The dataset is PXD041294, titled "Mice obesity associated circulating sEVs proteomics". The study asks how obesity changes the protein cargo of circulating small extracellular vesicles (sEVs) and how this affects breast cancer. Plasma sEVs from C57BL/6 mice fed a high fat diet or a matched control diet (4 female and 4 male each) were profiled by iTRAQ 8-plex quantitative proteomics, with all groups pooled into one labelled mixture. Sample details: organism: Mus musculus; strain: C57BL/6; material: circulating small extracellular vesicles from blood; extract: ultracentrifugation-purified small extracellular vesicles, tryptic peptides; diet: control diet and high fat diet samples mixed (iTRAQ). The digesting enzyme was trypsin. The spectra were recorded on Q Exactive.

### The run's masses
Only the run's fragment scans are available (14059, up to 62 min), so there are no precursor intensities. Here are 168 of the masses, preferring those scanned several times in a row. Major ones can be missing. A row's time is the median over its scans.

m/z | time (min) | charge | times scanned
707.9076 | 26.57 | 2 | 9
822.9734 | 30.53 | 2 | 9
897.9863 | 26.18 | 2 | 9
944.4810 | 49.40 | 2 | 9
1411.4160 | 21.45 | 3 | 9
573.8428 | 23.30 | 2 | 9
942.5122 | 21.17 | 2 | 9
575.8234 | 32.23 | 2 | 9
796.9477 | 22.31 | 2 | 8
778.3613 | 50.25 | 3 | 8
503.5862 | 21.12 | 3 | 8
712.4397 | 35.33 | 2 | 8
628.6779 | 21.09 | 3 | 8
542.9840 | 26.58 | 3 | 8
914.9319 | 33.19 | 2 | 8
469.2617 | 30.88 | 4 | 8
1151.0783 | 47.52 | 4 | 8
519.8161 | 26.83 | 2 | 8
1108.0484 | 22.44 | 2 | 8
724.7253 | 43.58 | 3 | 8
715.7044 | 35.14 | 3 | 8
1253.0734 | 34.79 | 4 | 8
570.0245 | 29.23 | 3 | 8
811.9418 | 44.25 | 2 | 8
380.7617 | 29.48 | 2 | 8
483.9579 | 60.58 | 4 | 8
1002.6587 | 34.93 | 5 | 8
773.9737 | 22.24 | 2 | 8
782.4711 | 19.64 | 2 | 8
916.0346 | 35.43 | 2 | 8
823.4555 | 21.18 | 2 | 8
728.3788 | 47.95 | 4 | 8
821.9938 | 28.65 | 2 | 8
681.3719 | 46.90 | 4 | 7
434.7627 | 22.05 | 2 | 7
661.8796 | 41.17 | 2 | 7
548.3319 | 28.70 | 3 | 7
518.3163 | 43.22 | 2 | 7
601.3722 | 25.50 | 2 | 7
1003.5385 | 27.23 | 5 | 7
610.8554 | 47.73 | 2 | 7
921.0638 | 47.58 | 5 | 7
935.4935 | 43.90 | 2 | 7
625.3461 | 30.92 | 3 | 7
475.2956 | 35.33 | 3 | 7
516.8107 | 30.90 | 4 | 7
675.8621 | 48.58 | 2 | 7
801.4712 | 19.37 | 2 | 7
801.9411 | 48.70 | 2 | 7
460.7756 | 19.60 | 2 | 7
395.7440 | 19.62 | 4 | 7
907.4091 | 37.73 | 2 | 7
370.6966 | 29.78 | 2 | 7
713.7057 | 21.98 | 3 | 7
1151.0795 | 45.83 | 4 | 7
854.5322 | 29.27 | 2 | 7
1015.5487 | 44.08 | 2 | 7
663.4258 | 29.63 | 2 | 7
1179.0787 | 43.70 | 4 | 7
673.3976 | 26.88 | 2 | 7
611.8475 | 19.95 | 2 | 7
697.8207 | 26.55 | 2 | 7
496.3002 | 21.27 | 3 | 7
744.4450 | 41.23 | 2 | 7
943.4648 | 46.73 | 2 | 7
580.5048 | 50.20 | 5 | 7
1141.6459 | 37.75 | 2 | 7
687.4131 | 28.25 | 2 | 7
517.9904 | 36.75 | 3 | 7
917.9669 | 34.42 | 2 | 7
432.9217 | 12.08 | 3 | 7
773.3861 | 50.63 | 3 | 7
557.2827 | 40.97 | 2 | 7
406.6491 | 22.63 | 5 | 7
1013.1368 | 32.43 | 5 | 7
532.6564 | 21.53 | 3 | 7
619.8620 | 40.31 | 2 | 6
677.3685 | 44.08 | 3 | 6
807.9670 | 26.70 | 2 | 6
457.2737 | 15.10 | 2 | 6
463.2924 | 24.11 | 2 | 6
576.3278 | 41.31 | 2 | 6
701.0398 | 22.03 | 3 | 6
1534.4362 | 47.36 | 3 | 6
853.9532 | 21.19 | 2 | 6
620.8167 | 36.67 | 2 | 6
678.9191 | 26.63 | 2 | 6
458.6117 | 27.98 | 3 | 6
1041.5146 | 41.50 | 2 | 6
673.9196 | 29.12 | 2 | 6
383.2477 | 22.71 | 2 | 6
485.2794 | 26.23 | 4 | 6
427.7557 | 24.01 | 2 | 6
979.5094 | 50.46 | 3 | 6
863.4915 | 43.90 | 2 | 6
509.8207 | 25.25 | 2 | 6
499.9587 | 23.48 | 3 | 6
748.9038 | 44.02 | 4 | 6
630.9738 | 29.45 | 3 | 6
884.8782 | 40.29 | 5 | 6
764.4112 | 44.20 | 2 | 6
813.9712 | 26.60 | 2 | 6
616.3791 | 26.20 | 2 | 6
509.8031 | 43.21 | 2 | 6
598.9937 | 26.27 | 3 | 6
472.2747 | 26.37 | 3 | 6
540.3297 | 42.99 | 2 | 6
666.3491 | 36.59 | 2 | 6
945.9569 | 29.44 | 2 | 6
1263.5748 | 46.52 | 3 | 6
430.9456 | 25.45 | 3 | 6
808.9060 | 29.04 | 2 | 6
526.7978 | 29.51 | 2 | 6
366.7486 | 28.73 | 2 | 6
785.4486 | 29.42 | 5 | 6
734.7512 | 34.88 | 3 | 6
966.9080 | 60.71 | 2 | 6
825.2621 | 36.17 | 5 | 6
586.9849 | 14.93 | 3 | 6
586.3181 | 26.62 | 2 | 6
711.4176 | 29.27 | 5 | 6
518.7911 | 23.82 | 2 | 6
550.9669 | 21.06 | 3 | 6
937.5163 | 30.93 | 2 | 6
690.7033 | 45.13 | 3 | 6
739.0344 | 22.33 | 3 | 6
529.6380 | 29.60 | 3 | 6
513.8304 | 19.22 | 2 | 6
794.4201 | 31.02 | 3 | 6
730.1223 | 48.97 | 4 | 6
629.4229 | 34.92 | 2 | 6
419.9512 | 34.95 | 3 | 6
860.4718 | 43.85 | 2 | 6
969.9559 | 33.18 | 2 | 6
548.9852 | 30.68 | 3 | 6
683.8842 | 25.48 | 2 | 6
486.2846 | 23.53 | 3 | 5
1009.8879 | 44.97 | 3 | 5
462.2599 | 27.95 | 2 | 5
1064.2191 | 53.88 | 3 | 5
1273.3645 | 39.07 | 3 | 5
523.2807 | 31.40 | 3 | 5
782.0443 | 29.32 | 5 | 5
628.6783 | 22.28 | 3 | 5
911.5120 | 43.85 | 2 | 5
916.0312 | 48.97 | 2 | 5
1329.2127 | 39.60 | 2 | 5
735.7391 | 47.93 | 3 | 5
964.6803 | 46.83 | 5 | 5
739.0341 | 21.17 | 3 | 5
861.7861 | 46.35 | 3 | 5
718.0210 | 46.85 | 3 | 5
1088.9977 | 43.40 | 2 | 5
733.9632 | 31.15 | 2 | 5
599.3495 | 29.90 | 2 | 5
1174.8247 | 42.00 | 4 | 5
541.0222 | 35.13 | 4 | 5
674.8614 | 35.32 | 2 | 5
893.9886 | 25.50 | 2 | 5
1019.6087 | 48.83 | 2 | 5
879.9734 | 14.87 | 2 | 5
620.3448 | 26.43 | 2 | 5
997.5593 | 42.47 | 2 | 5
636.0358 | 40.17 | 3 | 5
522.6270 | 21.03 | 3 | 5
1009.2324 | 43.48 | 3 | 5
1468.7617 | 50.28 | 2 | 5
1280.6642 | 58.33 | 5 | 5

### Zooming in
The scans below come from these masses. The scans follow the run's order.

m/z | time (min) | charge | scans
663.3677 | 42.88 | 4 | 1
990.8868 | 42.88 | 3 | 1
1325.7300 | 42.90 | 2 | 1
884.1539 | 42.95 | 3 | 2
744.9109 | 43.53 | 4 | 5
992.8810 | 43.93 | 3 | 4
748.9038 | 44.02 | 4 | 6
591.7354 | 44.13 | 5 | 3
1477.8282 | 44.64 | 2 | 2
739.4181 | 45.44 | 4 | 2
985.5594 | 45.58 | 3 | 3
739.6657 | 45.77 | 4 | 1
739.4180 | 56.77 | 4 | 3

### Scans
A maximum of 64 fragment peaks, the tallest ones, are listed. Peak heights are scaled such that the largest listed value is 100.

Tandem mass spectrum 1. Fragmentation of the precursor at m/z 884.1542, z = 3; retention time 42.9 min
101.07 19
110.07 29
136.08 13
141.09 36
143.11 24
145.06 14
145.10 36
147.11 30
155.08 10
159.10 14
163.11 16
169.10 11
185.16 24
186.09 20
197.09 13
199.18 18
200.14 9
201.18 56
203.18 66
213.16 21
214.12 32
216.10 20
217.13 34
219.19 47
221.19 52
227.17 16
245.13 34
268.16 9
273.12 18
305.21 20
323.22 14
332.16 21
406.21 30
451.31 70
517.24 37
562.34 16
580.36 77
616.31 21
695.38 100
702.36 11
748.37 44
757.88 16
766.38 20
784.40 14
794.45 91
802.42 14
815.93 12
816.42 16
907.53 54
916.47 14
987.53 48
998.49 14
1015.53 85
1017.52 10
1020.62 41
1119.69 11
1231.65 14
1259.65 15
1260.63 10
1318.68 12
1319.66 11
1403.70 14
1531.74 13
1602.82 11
Leading candidate: VNTNYRPGLPFSGQVLLVDEK(itraq8) - 99%
Peak labels: y1 +K(itraq8) 451.31, y2 +E 580.36, y3 +D 695.38, y4 +V 794.45, y5 +L 907.53, y6 +L 1020.62, y7 +V 1119.69, b2 +VN 214.12, b6 748.37, b9 +PGL 1015.53, b11 +PF 1259.65, b13 +SG 1403.70, b13^2 702.36, b14 +Q 1531.74, b14^2 766.38, b15^2 +V 815.93, y2-18 562.34, b2-17 197.09, b9-17 998.49, b14-17^2 757.88, a9 987.53, a11 1231.65, int(SG) 145.06, int(PG) 155.08, int(VL-28) 185.16, int(GQ) 186.09, int(LL-28) 199.18, int(VL) 213.16, int(NT) 216.10, int(PF-28) 217.13, int(LL) 227.17, int(PF) 245.13, int(PGL) 268.16, int(SGQ) 273.12, int(PFS) 332.16, int(PFSGQ) 517.24, int(PFSGQV) 616.31, Q immonium 101.07, Y immonium 136.08

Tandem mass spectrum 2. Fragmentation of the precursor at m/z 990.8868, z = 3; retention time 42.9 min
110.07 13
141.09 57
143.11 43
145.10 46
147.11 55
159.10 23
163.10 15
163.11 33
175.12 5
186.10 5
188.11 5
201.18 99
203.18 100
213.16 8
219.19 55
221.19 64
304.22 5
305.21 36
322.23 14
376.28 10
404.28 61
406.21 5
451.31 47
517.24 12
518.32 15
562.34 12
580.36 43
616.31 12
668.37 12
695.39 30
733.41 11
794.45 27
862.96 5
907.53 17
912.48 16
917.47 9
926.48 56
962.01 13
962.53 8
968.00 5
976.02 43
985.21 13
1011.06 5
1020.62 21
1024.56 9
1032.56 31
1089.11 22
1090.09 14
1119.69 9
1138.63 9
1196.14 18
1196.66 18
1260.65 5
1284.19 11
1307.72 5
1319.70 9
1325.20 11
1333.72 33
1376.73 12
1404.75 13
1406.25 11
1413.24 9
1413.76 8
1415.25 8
Against scan 1, this peptide measures about 320.20 Da heavier. The peaks in common include that scan's y1, y2, y3, y4, y5, y6 and y7. Shifted by that mass, divided by the ion's charge: that scan's b14^2 to 926.48, b15^2 to 976.02.
Leading candidate: (itraq8)-VNTNYRP(ox)GLPFSGQVLLVDEK(itraq8) - 60%
Peak labels: y1 +K(itraq8) 451.31, y2 +E 580.36, y3 +D 695.39, y4 +V 794.45, y5 +L 907.53, y6 +L 1020.62, y7 +V 1119.69, y20^2 1284.19, b1 +(itraq8)-V 404.28, b2 +N 518.32, b4 +TN 733.41, b9^2 668.37, b14^2 926.48, b15^2 +V 976.02, b16^2 +L 1032.56, b17^2 +L 1089.11, b18^2 +V 1138.63, b19^2 +D 1196.14, b20^2 +E 1260.65, y2-18 562.34, b14-18^2 917.47, a1 376.28, prec-17^3 985.21, cleaved tag 305.21

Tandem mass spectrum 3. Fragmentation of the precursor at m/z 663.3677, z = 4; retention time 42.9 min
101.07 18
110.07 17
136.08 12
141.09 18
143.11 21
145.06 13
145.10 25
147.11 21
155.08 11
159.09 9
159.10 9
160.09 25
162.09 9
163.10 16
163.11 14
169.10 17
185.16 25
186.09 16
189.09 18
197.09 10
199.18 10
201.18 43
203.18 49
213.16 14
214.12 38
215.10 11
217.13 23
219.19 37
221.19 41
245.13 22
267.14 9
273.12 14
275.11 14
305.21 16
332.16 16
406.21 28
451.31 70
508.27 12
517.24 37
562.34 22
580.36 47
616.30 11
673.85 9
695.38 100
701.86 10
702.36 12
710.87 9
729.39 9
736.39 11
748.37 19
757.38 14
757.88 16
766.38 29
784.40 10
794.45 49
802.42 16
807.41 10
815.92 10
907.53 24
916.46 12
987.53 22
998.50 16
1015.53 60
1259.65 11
Same neutral mass as scan 1, in a different charge state and at about the same time. The peaks in common include scan 1's b13^2, b14^2, b15^2, y1, y2, y3, y4 and y5.
Leading candidate: VNTNYRPGLPFSGQVLLVDEK(itraq8) - 99%
Peak labels: y1 +K(itraq8) 451.31, y2 +E 580.36, y3 +D 695.38, y4 +V 794.45, y5 +L 907.53, b2 +VN 214.12, b6 748.37, b9 +PGL 1015.53, b9^2 508.27, b11 +PF 1259.65, b12^2 +S 673.85, b13^2 +G 702.36, b14^2 +Q 766.38, b15^2 +V 815.92, y2-18 562.34, b2-17 197.09, b9-17 998.50, b14-18^2 757.38, b14-17^2 757.88, b15-17^2 807.41, a9 987.53, int(SG) 145.06, int(PG) 155.08, int(VL-28) 185.16, int(GQ) 186.09, int(VL) 213.16, int(VD) 215.10, int(PF-28) 217.13, int(PF) 245.13, int(SGQ) 273.12, int(PFS) 332.16, int(PFSGQ) 517.24, Q immonium 101.07, Y immonium 136.08, cleaved tag 305.21

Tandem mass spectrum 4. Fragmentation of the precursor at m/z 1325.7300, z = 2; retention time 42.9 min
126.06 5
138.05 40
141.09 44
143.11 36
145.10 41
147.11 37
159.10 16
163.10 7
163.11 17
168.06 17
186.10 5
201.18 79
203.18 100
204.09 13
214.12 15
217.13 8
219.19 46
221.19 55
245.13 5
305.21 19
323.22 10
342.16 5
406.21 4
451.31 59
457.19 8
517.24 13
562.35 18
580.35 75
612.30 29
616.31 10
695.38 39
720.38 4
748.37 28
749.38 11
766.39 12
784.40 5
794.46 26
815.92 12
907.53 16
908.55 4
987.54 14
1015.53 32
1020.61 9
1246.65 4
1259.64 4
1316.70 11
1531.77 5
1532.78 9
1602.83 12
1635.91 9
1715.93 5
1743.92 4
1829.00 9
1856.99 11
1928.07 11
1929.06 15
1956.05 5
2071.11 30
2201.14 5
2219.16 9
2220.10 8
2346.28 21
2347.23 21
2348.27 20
Same neutral mass as scan 3, in a different charge state and at about the same time. Shared peaks include scan 3's b11, b14^2, b15^2, y1, y2, y3, y4 and y5.
Leading candidate: VNTNYRPGLPFSGQVLLVDEK(itraq8) - 99%
Peak labels: y1 +K(itraq8) 451.31, y2 +E 580.35, y3 +D 695.38, y4 +V 794.46, y5 +L 907.53, y6 +L 1020.61, y12 1635.91, b2 +VN 214.12, b6 748.37, b9 +PGL 1015.53, b11 +PF 1259.64, b14 +SGQ 1531.77, b14^2 766.39, b15^2 +V 815.92, b16 +L 1743.92, b17 +L 1856.99, b18 +V 1956.05, b19 +D 2071.11, y2-18 562.35, a6 720.38, a17 1829.00, a18 1928.07, prec-18^2 1316.70, b14 M+1 1532.78

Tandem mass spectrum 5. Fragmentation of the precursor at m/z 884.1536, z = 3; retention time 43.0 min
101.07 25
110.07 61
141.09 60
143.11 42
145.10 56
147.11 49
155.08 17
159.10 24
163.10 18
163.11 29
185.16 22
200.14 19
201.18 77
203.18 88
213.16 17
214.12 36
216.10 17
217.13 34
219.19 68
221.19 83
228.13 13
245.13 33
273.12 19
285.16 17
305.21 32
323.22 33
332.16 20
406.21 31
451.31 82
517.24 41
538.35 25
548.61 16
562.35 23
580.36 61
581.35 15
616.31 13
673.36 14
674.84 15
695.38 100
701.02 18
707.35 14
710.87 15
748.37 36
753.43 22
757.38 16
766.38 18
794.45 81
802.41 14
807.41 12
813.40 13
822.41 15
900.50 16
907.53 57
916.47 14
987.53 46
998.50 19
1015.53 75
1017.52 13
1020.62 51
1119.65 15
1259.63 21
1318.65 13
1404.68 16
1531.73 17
Same precursor as scan 1 and at about the same time. Shared peaks include scan 1's b14, b14^2, y1, y2, y3, y4, y5 and y6.
Leading candidate: VNTNYRPGLPFSGQVLLVDEK(itraq8) - 99%
Peak labels: y1 +K(itraq8) 451.31, y2 +E 580.36, y3 +D 695.38, y4 +V 794.45, y5 +L 907.53, y6 +L 1020.62, b2 +VN 214.12, b6 748.37, b9 +PGL 1015.53, b11 +PF 1259.63, b14 +SGQ 1531.73, b14^2 766.38, y2-18 562.35, b9-17 998.50, b14-18^2 757.38, b15-17^2 807.41, a9 987.53, int(SGQ) 273.12, int(GQV) 285.16, int(PFS) 332.16, int(PFSGQ) 517.24, int(PFSGQV) 616.31, Q immonium 101.07, cleaved tag 305.21

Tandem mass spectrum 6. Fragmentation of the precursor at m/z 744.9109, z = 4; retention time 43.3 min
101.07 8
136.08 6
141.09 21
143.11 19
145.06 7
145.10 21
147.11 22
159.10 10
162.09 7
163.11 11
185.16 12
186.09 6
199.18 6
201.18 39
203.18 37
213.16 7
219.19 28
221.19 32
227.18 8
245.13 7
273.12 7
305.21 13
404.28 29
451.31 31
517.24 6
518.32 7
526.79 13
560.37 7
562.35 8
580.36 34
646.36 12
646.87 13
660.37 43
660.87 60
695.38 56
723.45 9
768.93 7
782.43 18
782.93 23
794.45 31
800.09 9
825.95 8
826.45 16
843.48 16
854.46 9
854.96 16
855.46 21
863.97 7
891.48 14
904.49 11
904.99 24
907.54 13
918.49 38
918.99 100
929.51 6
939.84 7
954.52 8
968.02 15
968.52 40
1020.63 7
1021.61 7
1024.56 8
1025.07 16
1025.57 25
Leading candidate: unidentified

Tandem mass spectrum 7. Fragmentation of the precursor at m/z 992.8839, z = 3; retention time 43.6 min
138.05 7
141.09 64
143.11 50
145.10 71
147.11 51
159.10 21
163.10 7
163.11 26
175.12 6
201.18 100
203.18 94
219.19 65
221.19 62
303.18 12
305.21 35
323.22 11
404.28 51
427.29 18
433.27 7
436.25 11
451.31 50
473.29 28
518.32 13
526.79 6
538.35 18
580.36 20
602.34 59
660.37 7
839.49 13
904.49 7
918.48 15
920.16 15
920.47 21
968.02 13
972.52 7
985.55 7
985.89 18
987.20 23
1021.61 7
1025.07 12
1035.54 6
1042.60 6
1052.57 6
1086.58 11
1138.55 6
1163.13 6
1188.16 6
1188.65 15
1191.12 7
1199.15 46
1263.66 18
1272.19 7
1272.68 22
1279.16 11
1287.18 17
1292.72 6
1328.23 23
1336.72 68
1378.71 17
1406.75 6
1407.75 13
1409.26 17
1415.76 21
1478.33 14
Leading candidate: (itraq8)-VNTNYRPGLPFSGQVLLVDEK(itraq8) + a sodium ion in place of a proton (+21.982 Da) (site open) - 40%
Peak labels: y1 +K(itraq8) 451.31, y2 +E(na) 602.34, y6 1042.60, y20^2 1287.18, b1 +(itraq8)-V 404.28, b2 +N 518.32, b6 1052.57, b6^2 526.79, b9^2 +PGL 660.37, b14^2 918.48, b15^2 +V 968.02, b19^2 1188.16, b20^2 +E(na) 1263.66, b6-17 1035.54, b8-18 1188.65, prec-17^3 987.20, cleaved tag 305.21

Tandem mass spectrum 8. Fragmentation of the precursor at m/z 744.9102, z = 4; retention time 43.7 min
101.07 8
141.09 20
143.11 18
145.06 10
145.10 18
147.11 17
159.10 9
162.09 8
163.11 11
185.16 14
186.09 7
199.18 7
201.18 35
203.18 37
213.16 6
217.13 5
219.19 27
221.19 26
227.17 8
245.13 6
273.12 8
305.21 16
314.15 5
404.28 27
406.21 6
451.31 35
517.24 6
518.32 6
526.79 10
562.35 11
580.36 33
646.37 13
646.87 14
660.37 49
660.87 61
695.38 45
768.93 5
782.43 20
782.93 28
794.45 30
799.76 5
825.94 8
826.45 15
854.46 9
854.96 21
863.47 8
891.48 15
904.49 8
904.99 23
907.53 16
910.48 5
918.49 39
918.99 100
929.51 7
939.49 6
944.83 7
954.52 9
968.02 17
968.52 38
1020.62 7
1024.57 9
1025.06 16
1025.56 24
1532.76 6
Leading candidate: unknown

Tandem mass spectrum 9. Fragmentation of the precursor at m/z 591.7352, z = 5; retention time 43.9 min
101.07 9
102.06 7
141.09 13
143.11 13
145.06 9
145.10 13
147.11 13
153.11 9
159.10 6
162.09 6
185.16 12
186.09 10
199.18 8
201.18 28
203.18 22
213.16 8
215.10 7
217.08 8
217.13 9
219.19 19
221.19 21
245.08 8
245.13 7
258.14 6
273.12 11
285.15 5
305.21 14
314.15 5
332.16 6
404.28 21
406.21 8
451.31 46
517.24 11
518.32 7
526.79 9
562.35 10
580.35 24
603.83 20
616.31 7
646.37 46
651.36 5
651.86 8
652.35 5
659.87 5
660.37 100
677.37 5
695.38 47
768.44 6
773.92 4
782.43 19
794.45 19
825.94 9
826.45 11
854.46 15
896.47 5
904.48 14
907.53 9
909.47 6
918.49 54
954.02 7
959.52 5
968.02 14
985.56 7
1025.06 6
Against scan 4, this peptide measures about 304.19 Da heavier. The peaks in common include that scan's y1, y2, y3, y4 and y5. Shifted by that mass, divided by the ion's charge: scan 4's b2 to 518.32, b14^2 to 918.49, b15^2 to 968.02.
Leading candidate: (itraq8)-VNTNYRPGLPFSGQVLLVDEK(itraq8) - 99%
Peak labels: y1 +K(itraq8) 451.31, y2 +E 580.35, y3 +D 695.38, y4 +V 794.45, y5 +L 907.53, b1 +(itraq8)-V 404.28, b2 +N 518.32, b5 +TNY 896.47, b6^2 +R 526.79, b8^2 +PG 603.83, b9^2 +L 660.37, b11^2 +PF 782.43, b12^2 +S 825.94, b13^2 +G 854.46, b14^2 +Q 918.49, b15^2 +V 968.02, y2-18 562.35, y3-18 677.37, b9-18^2 651.36, b9-17^2 651.86, b11-17^2 773.92, b14-18^2 909.47, b15-17^2 959.52, int(SG) 145.06, int(VL-28) 185.16, int(GQ) 186.09, int(VL) 213.16, int(VD) 215.10, int(DE-28) 217.08, int(PF-28) 217.13, int(DE) 245.08, int(PF) 245.13, int(SGQ) 273.12, int(GQV) 285.15, int(PFS-18) 314.15, int(PFS) 332.16, int(PFSGQ) 517.24, int(PFSGQV) 616.31, Q immonium 101.07, E immonium 102.06, cleaved tag 305.21, b12^2 M+1 826.45

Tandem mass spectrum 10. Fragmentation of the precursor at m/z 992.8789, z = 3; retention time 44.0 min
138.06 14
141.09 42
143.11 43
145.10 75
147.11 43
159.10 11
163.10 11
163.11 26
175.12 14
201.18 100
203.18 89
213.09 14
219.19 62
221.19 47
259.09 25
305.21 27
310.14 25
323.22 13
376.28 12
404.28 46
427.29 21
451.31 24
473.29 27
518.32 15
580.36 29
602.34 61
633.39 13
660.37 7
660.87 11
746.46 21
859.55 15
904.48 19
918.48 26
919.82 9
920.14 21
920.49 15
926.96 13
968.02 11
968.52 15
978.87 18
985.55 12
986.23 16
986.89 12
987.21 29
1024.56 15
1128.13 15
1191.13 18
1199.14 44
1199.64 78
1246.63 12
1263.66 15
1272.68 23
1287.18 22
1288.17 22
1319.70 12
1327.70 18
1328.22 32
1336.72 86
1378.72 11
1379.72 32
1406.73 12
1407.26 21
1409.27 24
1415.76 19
Leading candidate: unknown

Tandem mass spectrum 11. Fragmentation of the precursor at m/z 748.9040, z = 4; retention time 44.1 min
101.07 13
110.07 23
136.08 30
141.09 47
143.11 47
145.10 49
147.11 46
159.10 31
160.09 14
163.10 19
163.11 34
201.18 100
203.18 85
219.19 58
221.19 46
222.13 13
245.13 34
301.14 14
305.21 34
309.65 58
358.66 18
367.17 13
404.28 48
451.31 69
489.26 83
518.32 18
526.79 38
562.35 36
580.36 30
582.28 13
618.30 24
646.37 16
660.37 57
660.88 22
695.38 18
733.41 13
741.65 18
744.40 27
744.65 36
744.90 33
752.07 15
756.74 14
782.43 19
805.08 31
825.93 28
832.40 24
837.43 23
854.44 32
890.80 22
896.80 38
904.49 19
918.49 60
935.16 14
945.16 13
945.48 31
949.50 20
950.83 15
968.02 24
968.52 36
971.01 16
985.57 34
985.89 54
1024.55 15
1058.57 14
Relative to scan 9, this peptide measures about 37.95 Da heavier. The peaks in common include that scan's b6^2, b9^2, b11^2, b12^2, b13^2, b14^2, b15^2 and y1. Shifted by that mass: scan 9's y2 to 618.30, y4 to 832.40, y5 to 945.48.
Leading candidate: (itraq8)-VNTNYRPGLPFSGQVLLVDEK(itraq8) + a calcium ion in place of two protons (+37.947 Da) (site open) - 90%
Peak labels: y1 +K(itraq8) 451.31, y2 +E(ca) 618.30, y2^2 309.65, y3^2 +D 367.17, y4 +V 832.40, y5 +L 945.48, y6 +L 1058.57, y12^2 837.43, y15^2 +PGL 971.01, b1 +(itraq8)-V 404.28, b2 +N 518.32, b4 +TN 733.41, b6^2 +YR 526.79, b9^2 +PGL 660.37, b11^2 +PF 782.43, b12^2 +S 825.93, b13^2 +G 854.44, b14^2 +Q 918.49, b15^2 +V 968.02, b16^2 +L 1024.55, y2-17^2 301.14, y3-17^2 358.66, prec-18^4 744.40, prec-17^4 744.65, Q immonium 101.07, Y immonium 136.08, cleaved tag 305.21, b15^2 M+1 968.52

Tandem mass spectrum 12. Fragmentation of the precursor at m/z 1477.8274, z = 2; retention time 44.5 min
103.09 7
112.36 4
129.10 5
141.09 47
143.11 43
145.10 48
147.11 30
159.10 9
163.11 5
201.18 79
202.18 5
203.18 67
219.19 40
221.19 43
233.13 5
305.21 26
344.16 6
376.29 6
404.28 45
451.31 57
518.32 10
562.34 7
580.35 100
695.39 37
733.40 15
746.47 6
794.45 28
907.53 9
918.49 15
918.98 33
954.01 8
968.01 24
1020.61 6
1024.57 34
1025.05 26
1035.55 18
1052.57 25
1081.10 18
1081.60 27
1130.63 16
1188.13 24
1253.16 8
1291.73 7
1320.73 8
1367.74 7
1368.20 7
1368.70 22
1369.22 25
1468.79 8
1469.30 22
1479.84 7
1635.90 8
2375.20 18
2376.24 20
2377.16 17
Same neutral mass as scan 9, in a different charge state. Shared peaks include scan 9's b2, b14^2, b15^2, y1, y2, y3, y4 and y5.
Leading candidate: (itraq8)-VNTNYRPGLPFSGQVLLVDEK(itraq8) - 99%
Peak labels: y1 +K(itraq8) 451.31, y2 +E 580.35, y3 +D 695.39, y4 +V 794.45, y5 +L 907.53, y6 +L 1020.61, y12 1635.90, b1 +(itraq8)-V 404.28, b2 +N 518.32, b4 +TN 733.40, b6 +YR 1052.57, b14^2 918.49, b15^2 +V 968.01, b16^2 +L 1024.57, b17^2 +L 1081.10, b18^2 +V 1130.63, b19^2 +D 1188.13, y2-18 562.34, b6-17 1035.55, a1 376.29, prec-18^2 1468.79, prec-17^2 1469.30, cleaved tag 305.21, b17^2 M+1 1081.60

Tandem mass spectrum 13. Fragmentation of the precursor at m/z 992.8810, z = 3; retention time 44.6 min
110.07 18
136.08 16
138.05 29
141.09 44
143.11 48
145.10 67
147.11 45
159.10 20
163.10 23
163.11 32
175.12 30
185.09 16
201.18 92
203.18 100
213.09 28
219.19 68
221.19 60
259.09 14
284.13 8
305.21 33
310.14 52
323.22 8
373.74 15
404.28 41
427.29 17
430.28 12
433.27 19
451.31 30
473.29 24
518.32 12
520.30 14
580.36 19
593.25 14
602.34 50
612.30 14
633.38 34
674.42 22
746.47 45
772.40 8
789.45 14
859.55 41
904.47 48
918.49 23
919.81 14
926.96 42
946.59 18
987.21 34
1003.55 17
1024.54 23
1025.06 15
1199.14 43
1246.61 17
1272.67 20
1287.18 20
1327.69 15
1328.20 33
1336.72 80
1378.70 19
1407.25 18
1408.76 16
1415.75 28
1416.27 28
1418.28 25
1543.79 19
Leading candidate: unassigned

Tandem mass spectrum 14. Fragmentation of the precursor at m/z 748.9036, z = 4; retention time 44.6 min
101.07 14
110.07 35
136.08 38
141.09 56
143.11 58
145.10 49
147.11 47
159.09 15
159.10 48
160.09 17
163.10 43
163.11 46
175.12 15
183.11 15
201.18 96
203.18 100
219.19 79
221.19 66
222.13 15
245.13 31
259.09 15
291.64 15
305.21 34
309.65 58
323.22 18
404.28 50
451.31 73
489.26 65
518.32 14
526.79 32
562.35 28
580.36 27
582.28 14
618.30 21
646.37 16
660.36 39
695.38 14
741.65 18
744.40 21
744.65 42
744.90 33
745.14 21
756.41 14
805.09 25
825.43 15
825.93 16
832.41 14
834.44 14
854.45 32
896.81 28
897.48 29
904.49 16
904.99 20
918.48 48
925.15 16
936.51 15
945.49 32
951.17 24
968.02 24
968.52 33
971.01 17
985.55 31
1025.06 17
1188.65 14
Same precursor as scan 11. Shared peaks include scan 11's b14^2, b15^2, y1, y2, y2^2, y4, y5 and y15^2.
Leading candidate: (itraq8)-VNTNYRPGLPFSGQVLLVDEK(itraq8) with a calcium ion in place of two protons (+37.947 Da); the site is not settled - 90%
Peak labels: y1 +K(itraq8) 451.31, y2 +E(ca) 618.30, y2^2 309.65, y4 +VD 832.41, y5 +L 945.49, y15^2 971.01, b1 +(itraq8)-V 404.28, b2 +N 518.32, b6^2 526.79, b9^2 +PGL 660.36, b12^2 +PFS 825.93, b13^2 +G 854.45, b14^2 +Q 918.48, b15^2 +V 968.02, b8-18 1188.65, prec-18^4 744.40, prec-17^4 744.65, Q immonium 101.07, Y immonium 136.08, cleaved tag 305.21, prec-17^4 M+1 744.90, prec-17^4 M+2 745.14, b15^2 M+1 968.52

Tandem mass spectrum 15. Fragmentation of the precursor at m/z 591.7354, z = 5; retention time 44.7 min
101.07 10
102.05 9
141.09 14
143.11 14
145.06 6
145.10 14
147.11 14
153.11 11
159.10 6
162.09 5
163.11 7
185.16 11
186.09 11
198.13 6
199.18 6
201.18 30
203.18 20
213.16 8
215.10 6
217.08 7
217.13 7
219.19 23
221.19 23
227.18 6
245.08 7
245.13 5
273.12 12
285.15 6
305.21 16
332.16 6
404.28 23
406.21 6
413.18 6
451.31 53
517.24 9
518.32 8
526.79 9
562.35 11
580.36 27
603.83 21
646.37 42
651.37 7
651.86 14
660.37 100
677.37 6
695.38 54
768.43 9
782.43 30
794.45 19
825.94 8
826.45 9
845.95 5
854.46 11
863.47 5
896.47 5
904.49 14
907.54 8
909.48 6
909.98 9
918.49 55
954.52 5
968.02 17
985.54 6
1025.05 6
The same neutral mass as scan 12, at another charge and at about the same time. Recurring here: scan 12's b2, b14^2, b15^2, y1, y2, y3, y4 and y5.
Leading candidate: (itraq8)-VNTNYRPGLPFSGQVLLVDEK(itraq8) - 99%
Peak labels: y1 +K(itraq8) 451.31, y2 +E 580.36, y3 +D 695.38, y4 +V 794.45, y5 +L 907.54, b1 +(itraq8)-V 404.28, b2 +N 518.32, b5 +TNY 896.47, b6^2 +R 526.79, b8^2 +PG 603.83, b9^2 +L 660.37, b11^2 +PF 782.43, b12^2 +S 825.94, b13^2 +G 854.46, b14^2 +Q 918.49, b15^2 +V 968.02, y2-18 562.35, y3-18 677.37, b9-18^2 651.37, b9-17^2 651.86, b13-17^2 845.95, b14-18^2 909.48, int(SG) 145.06, int(VL-28) 185.16, int(GQ) 186.09, int(LL-28) 199.18, int(VL) 213.16, int(VD) 215.10, int(DE-28) 217.08, int(PF-28) 217.13, int(LL) 227.18, int(DE) 245.08, int(PF) 245.13, int(SGQ) 273.12, int(GQV) 285.15, int(PFS) 332.16, Q immonium 101.07, E immonium 102.05, cleaved tag 305.21, b12^2 M+1 826.45, b14-18^2 M+1 909.98

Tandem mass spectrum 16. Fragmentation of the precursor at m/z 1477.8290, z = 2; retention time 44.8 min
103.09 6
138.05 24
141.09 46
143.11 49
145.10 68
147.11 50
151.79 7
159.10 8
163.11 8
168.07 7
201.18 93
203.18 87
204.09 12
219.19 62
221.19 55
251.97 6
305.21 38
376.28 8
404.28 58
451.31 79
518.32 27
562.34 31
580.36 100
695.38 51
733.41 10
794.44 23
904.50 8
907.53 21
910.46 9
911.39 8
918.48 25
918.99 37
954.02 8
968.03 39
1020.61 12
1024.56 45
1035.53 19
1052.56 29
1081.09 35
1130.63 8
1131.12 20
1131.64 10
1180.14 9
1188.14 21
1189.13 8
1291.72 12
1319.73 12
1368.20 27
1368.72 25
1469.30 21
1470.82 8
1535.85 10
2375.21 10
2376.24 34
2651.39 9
Same neutral mass as scan 15, in a different charge state and at about the same time. Recurring here: scan 15's b2, b14^2, b15^2, y1, y2, y3, y4 and y5.
Leading candidate: (itraq8)-VNTNYRPGLPFSGQVLLVDEK(itraq8) - 99%
Peak labels: y1 +K(itraq8) 451.31, y2 +E 580.36, y3 +D 695.38, y4 +V 794.44, y5 +L 907.53, y6 +L 1020.61, b1 +(itraq8)-V 404.28, b2 +N 518.32, b4 +TN 733.41, b6 +YR 1052.56, b9 +PGL 1319.73, b14^2 918.48, b15^2 +V 968.03, b16^2 +L 1024.56, b17^2 +L 1081.09, b18^2 +V 1130.63, b19^2 +D 1188.14, y2-18 562.34, b6-17 1035.53, a1 376.28, prec-17^2 1469.30, cleaved tag 305.21, b18^2 M+1 1131.12

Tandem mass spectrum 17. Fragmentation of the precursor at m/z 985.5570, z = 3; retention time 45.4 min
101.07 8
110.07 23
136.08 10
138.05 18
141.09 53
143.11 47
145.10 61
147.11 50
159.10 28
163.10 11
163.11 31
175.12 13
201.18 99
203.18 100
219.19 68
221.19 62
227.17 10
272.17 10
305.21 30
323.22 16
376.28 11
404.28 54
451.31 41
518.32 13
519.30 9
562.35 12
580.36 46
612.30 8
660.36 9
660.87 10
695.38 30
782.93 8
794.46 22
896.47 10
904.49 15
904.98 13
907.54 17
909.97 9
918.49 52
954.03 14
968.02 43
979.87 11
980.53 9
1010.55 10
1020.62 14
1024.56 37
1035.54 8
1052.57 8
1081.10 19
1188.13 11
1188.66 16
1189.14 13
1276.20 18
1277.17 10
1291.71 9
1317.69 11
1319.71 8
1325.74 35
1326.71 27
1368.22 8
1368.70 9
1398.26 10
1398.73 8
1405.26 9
Same neutral mass as scan 16, at another charge. The peaks in common include that scan's b17^2, b19^2, y1, y2, y3, y4, y5 and y6.
Leading candidate: (itraq8)-VNTNYRPGLPFSGQVLLVDEK(itraq8) - 99%
Peak labels: y1 +K(itraq8) 451.31, y2 +E 580.36, y3 +D 695.38, y4 +V 794.46, y5 +L 907.54, y6 +L 1020.62, y20^2 1276.20, b1 +(itraq8)-V 404.28, b2 +N 518.32, b5 +TNY 896.47, b6 +R 1052.57, b9 +PGL 1319.71, b9^2 660.36, b14^2 918.49, b15^2 +V 968.02, b16^2 +L 1024.56, b17^2 +L 1081.10, b19^2 +VD 1188.13, y2-18 562.35, b6-17 1035.54, b8-18 1188.66, b14-17^2 909.97, a1 376.28, prec-17^3 979.87, Q immonium 101.07, Y immonium 136.08, cleaved tag 305.21, b9^2 M+1 660.87

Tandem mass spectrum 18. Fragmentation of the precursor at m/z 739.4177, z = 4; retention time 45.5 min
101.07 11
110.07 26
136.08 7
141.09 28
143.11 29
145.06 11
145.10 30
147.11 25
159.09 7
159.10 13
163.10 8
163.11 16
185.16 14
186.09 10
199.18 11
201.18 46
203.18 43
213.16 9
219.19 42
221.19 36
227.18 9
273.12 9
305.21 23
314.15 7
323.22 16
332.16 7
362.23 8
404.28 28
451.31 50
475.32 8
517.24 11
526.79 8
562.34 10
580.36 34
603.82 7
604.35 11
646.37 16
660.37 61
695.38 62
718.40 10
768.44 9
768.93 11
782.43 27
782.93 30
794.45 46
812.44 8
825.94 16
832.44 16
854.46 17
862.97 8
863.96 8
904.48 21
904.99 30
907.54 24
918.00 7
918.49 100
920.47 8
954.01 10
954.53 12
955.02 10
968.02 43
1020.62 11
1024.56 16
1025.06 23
Same neutral mass as scan 15, at another charge. The peaks in common include that scan's b13^2, b14^2, b15^2, y1, y2, y3, y4 and y5.
Leading candidate: (itraq8)-VNTNYRPGLPFSGQVLLVDEK(itraq8) - 99%
Peak labels: y1 +K(itraq8) 451.31, y2 +E 580.36, y3 +D 695.38, y4 +V 794.45, y5 +L 907.54, y6 +L 1020.62, b1 +(itraq8)-V 404.28, b6^2 526.79, b8^2 +PG 603.82, b9^2 +L 660.37, b11^2 +PF 782.43, b12^2 +S 825.94, b13^2 +G 854.46, b14^2 +Q 918.49, b15^2 +V 968.02, b16^2 +L 1024.56, y2-18 562.34, int(SG) 145.06, int(VL-28) 185.16, int(GQ) 186.09, int(LL-28) 199.18, int(VL) 213.16, int(LL) 227.18, int(SGQ) 273.12, int(PFS-18) 314.15, int(PFS) 332.16, int(PFSGQ) 517.24, Q immonium 101.07, Y immonium 136.08, cleaved tag 305.21, b11^2 M+1 782.93, b16^2 M+1 1025.06

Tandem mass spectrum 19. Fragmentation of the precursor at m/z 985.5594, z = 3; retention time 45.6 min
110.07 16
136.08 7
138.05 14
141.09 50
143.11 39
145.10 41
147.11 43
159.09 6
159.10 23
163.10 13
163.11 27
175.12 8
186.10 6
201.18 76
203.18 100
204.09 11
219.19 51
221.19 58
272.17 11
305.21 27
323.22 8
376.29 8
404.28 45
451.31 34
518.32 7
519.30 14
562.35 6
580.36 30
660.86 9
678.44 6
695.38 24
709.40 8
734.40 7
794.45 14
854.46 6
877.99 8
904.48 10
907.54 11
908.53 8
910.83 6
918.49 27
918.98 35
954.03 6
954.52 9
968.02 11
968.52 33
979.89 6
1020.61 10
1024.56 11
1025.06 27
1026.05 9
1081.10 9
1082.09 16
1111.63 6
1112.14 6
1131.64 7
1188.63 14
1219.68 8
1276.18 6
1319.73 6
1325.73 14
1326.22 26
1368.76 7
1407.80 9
The same precursor as scan 17 and at about the same time. Recurring here: that scan's b17^2, y1, y2, y3, y4, y5, y6 and y20^2.
Leading candidate: (itraq8)-VNTNYRPGLPFSGQVLLVDEK(itraq8) - 99%
Peak labels: y1 +K(itraq8) 451.31, y2 +E 580.36, y3 +D 695.38, y4 +V 794.45, y5 +L 907.54, y6 +L 1020.61, y17^2 1111.63, y20^2 +NTN 1276.18, b1 +(itraq8)-V 404.28, b2 +N 518.32, b9 1319.73, b13^2 854.46, b14^2 +Q 918.49, b15^2 +V 968.02, b16^2 +L 1024.56, b17^2 +L 1081.10, y2-18 562.35, b7-18 1131.64, b8-18 1188.63, a1 376.29, prec-17^3 979.89, Y immonium 136.08, b14^2 M+1 918.98

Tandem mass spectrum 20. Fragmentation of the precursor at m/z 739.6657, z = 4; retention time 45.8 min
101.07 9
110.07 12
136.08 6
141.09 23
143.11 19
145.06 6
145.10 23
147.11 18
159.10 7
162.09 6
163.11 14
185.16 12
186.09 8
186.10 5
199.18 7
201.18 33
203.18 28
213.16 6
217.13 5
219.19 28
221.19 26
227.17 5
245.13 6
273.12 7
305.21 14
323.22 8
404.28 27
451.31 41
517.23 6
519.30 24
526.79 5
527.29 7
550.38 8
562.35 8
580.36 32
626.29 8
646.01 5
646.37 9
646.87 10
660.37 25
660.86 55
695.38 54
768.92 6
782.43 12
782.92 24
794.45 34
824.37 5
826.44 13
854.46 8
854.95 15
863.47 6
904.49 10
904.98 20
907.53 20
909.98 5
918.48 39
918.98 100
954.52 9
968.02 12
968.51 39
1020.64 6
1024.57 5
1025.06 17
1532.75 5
Relative to scan 19, this peptide measures about 0.98 Da heavier. The peaks in common include scan 19's b1, y1, y2, y3, y4 and y5. Moved by the same mass, divided by the ion's charge: scan 19's b2 to 519.30, b13^2 to 854.95, b14^2 to 918.98, b15^2 to 968.51, b16^2 to 1025.06.
Leading candidate: (itraq8)-VN(deam)TNYRPGLPFSGQVLLVDEK(itraq8) - 95%
Peak labels: y1 +K(itraq8) 451.31, y2 +E 580.36, y3 +D 695.38, y4 +V 794.45, y5 +L 907.53, y6 +L 1020.64, b1 +(itraq8)-V 404.28, b2 +N(deam) 519.30, b6^2 527.29, b9^2 +PGL 660.86, b11^2 +PF 782.92, b12^2 +S 826.44, b13^2 +G 854.95, b14^2 +Q 918.98, b15^2 +V 968.51, b16^2 +L 1025.06, y2-18 562.35, b14-18^2 909.98, int(SG) 145.06, int(VL-28) 185.16, int(GQ) 186.09, int(LL-28) 199.18, int(VL) 213.16, int(PF-28) 217.13, int(LL) 227.17, int(PF) 245.13, int(SGQ) 273.12, Q immonium 101.07, Y immonium 136.08

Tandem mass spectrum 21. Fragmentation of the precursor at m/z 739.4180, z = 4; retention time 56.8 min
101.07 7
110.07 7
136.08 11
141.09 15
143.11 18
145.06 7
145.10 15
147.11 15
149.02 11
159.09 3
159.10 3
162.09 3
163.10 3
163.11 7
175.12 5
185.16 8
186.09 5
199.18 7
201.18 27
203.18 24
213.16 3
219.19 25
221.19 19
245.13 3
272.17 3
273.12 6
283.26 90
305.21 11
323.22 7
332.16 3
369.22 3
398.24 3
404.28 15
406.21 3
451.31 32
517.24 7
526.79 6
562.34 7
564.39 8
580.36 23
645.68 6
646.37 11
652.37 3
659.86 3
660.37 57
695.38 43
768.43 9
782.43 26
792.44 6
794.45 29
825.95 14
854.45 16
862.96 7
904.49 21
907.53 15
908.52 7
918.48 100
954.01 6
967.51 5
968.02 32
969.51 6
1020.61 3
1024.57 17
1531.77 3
The same neutral mass as scan 16, in a different charge state, but 12 min later. The peaks in common include that scan's b15^2, b16^2, y1, y2, y3, y4, y5 and y6.
Leading candidate: (itraq8)-VNTNYRPGLPFSGQVLLVDEK(itraq8) - 99%
Peak labels: y1 +K(itraq8) 451.31, y2 +E 580.36, y3 +D 695.38, y4 +V 794.45, y5 +L 907.53, y6 +L 1020.61, b1 +(itraq8)-V 404.28, b6^2 526.79, b9^2 +PGL 660.37, b11^2 +PF 782.43, b12^2 +S 825.95, b13^2 +G 854.45, b14^2 +Q 918.48, b15^2 +V 968.02, b16^2 +L 1024.57, y2-18 562.34, int(SG) 145.06, int(VL-28) 185.16, int(GQ) 186.09, int(VL) 213.16, int(PF) 245.13, int(SGQ) 273.12, int(GQVL) 398.24, int(PFSGQ) 517.24, Q immonium 101.07, Y immonium 136.08, cleaved tag 305.21

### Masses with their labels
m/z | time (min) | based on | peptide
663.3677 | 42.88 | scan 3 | VNTNYRPGLPFSGQVLLVDEK(itraq8)
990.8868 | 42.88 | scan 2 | (itraq8)-VNTNYRP(ox)GLPFSGQVLLVDEK(itraq8) (uncertain)
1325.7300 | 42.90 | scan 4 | VNTNYRPGLPFSGQVLLVDEK(itraq8)
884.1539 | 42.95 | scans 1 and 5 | VNTNYRPGLPFSGQVLLVDEK(itraq8)
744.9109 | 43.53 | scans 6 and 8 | not assigned
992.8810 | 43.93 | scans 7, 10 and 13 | (itraq8)-VNTNYRPGLPFSGQVLLVDEK(itraq8) plus a sodium ion in place of a proton (+21.982 Da), site not determined (only a guess)
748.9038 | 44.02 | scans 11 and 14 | (itraq8)-VNTNYRPGLPFSGQVLLVDEK(itraq8) + a calcium ion in place of two protons (+37.947 Da) (site open)
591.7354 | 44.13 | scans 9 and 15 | (itraq8)-VNTNYRPGLPFSGQVLLVDEK(itraq8)
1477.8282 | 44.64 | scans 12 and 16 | (itraq8)-VNTNYRPGLPFSGQVLLVDEK(itraq8)
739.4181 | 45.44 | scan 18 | (itraq8)-VNTNYRPGLPFSGQVLLVDEK(itraq8)
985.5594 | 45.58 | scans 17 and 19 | (itraq8)-VNTNYRPGLPFSGQVLLVDEK(itraq8)
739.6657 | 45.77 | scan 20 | (itraq8)-VN(deam)TNYRPGLPFSGQVLLVDEK(itraq8)
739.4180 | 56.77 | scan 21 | (itraq8)-VNTNYRPGLPFSGQVLLVDEK(itraq8)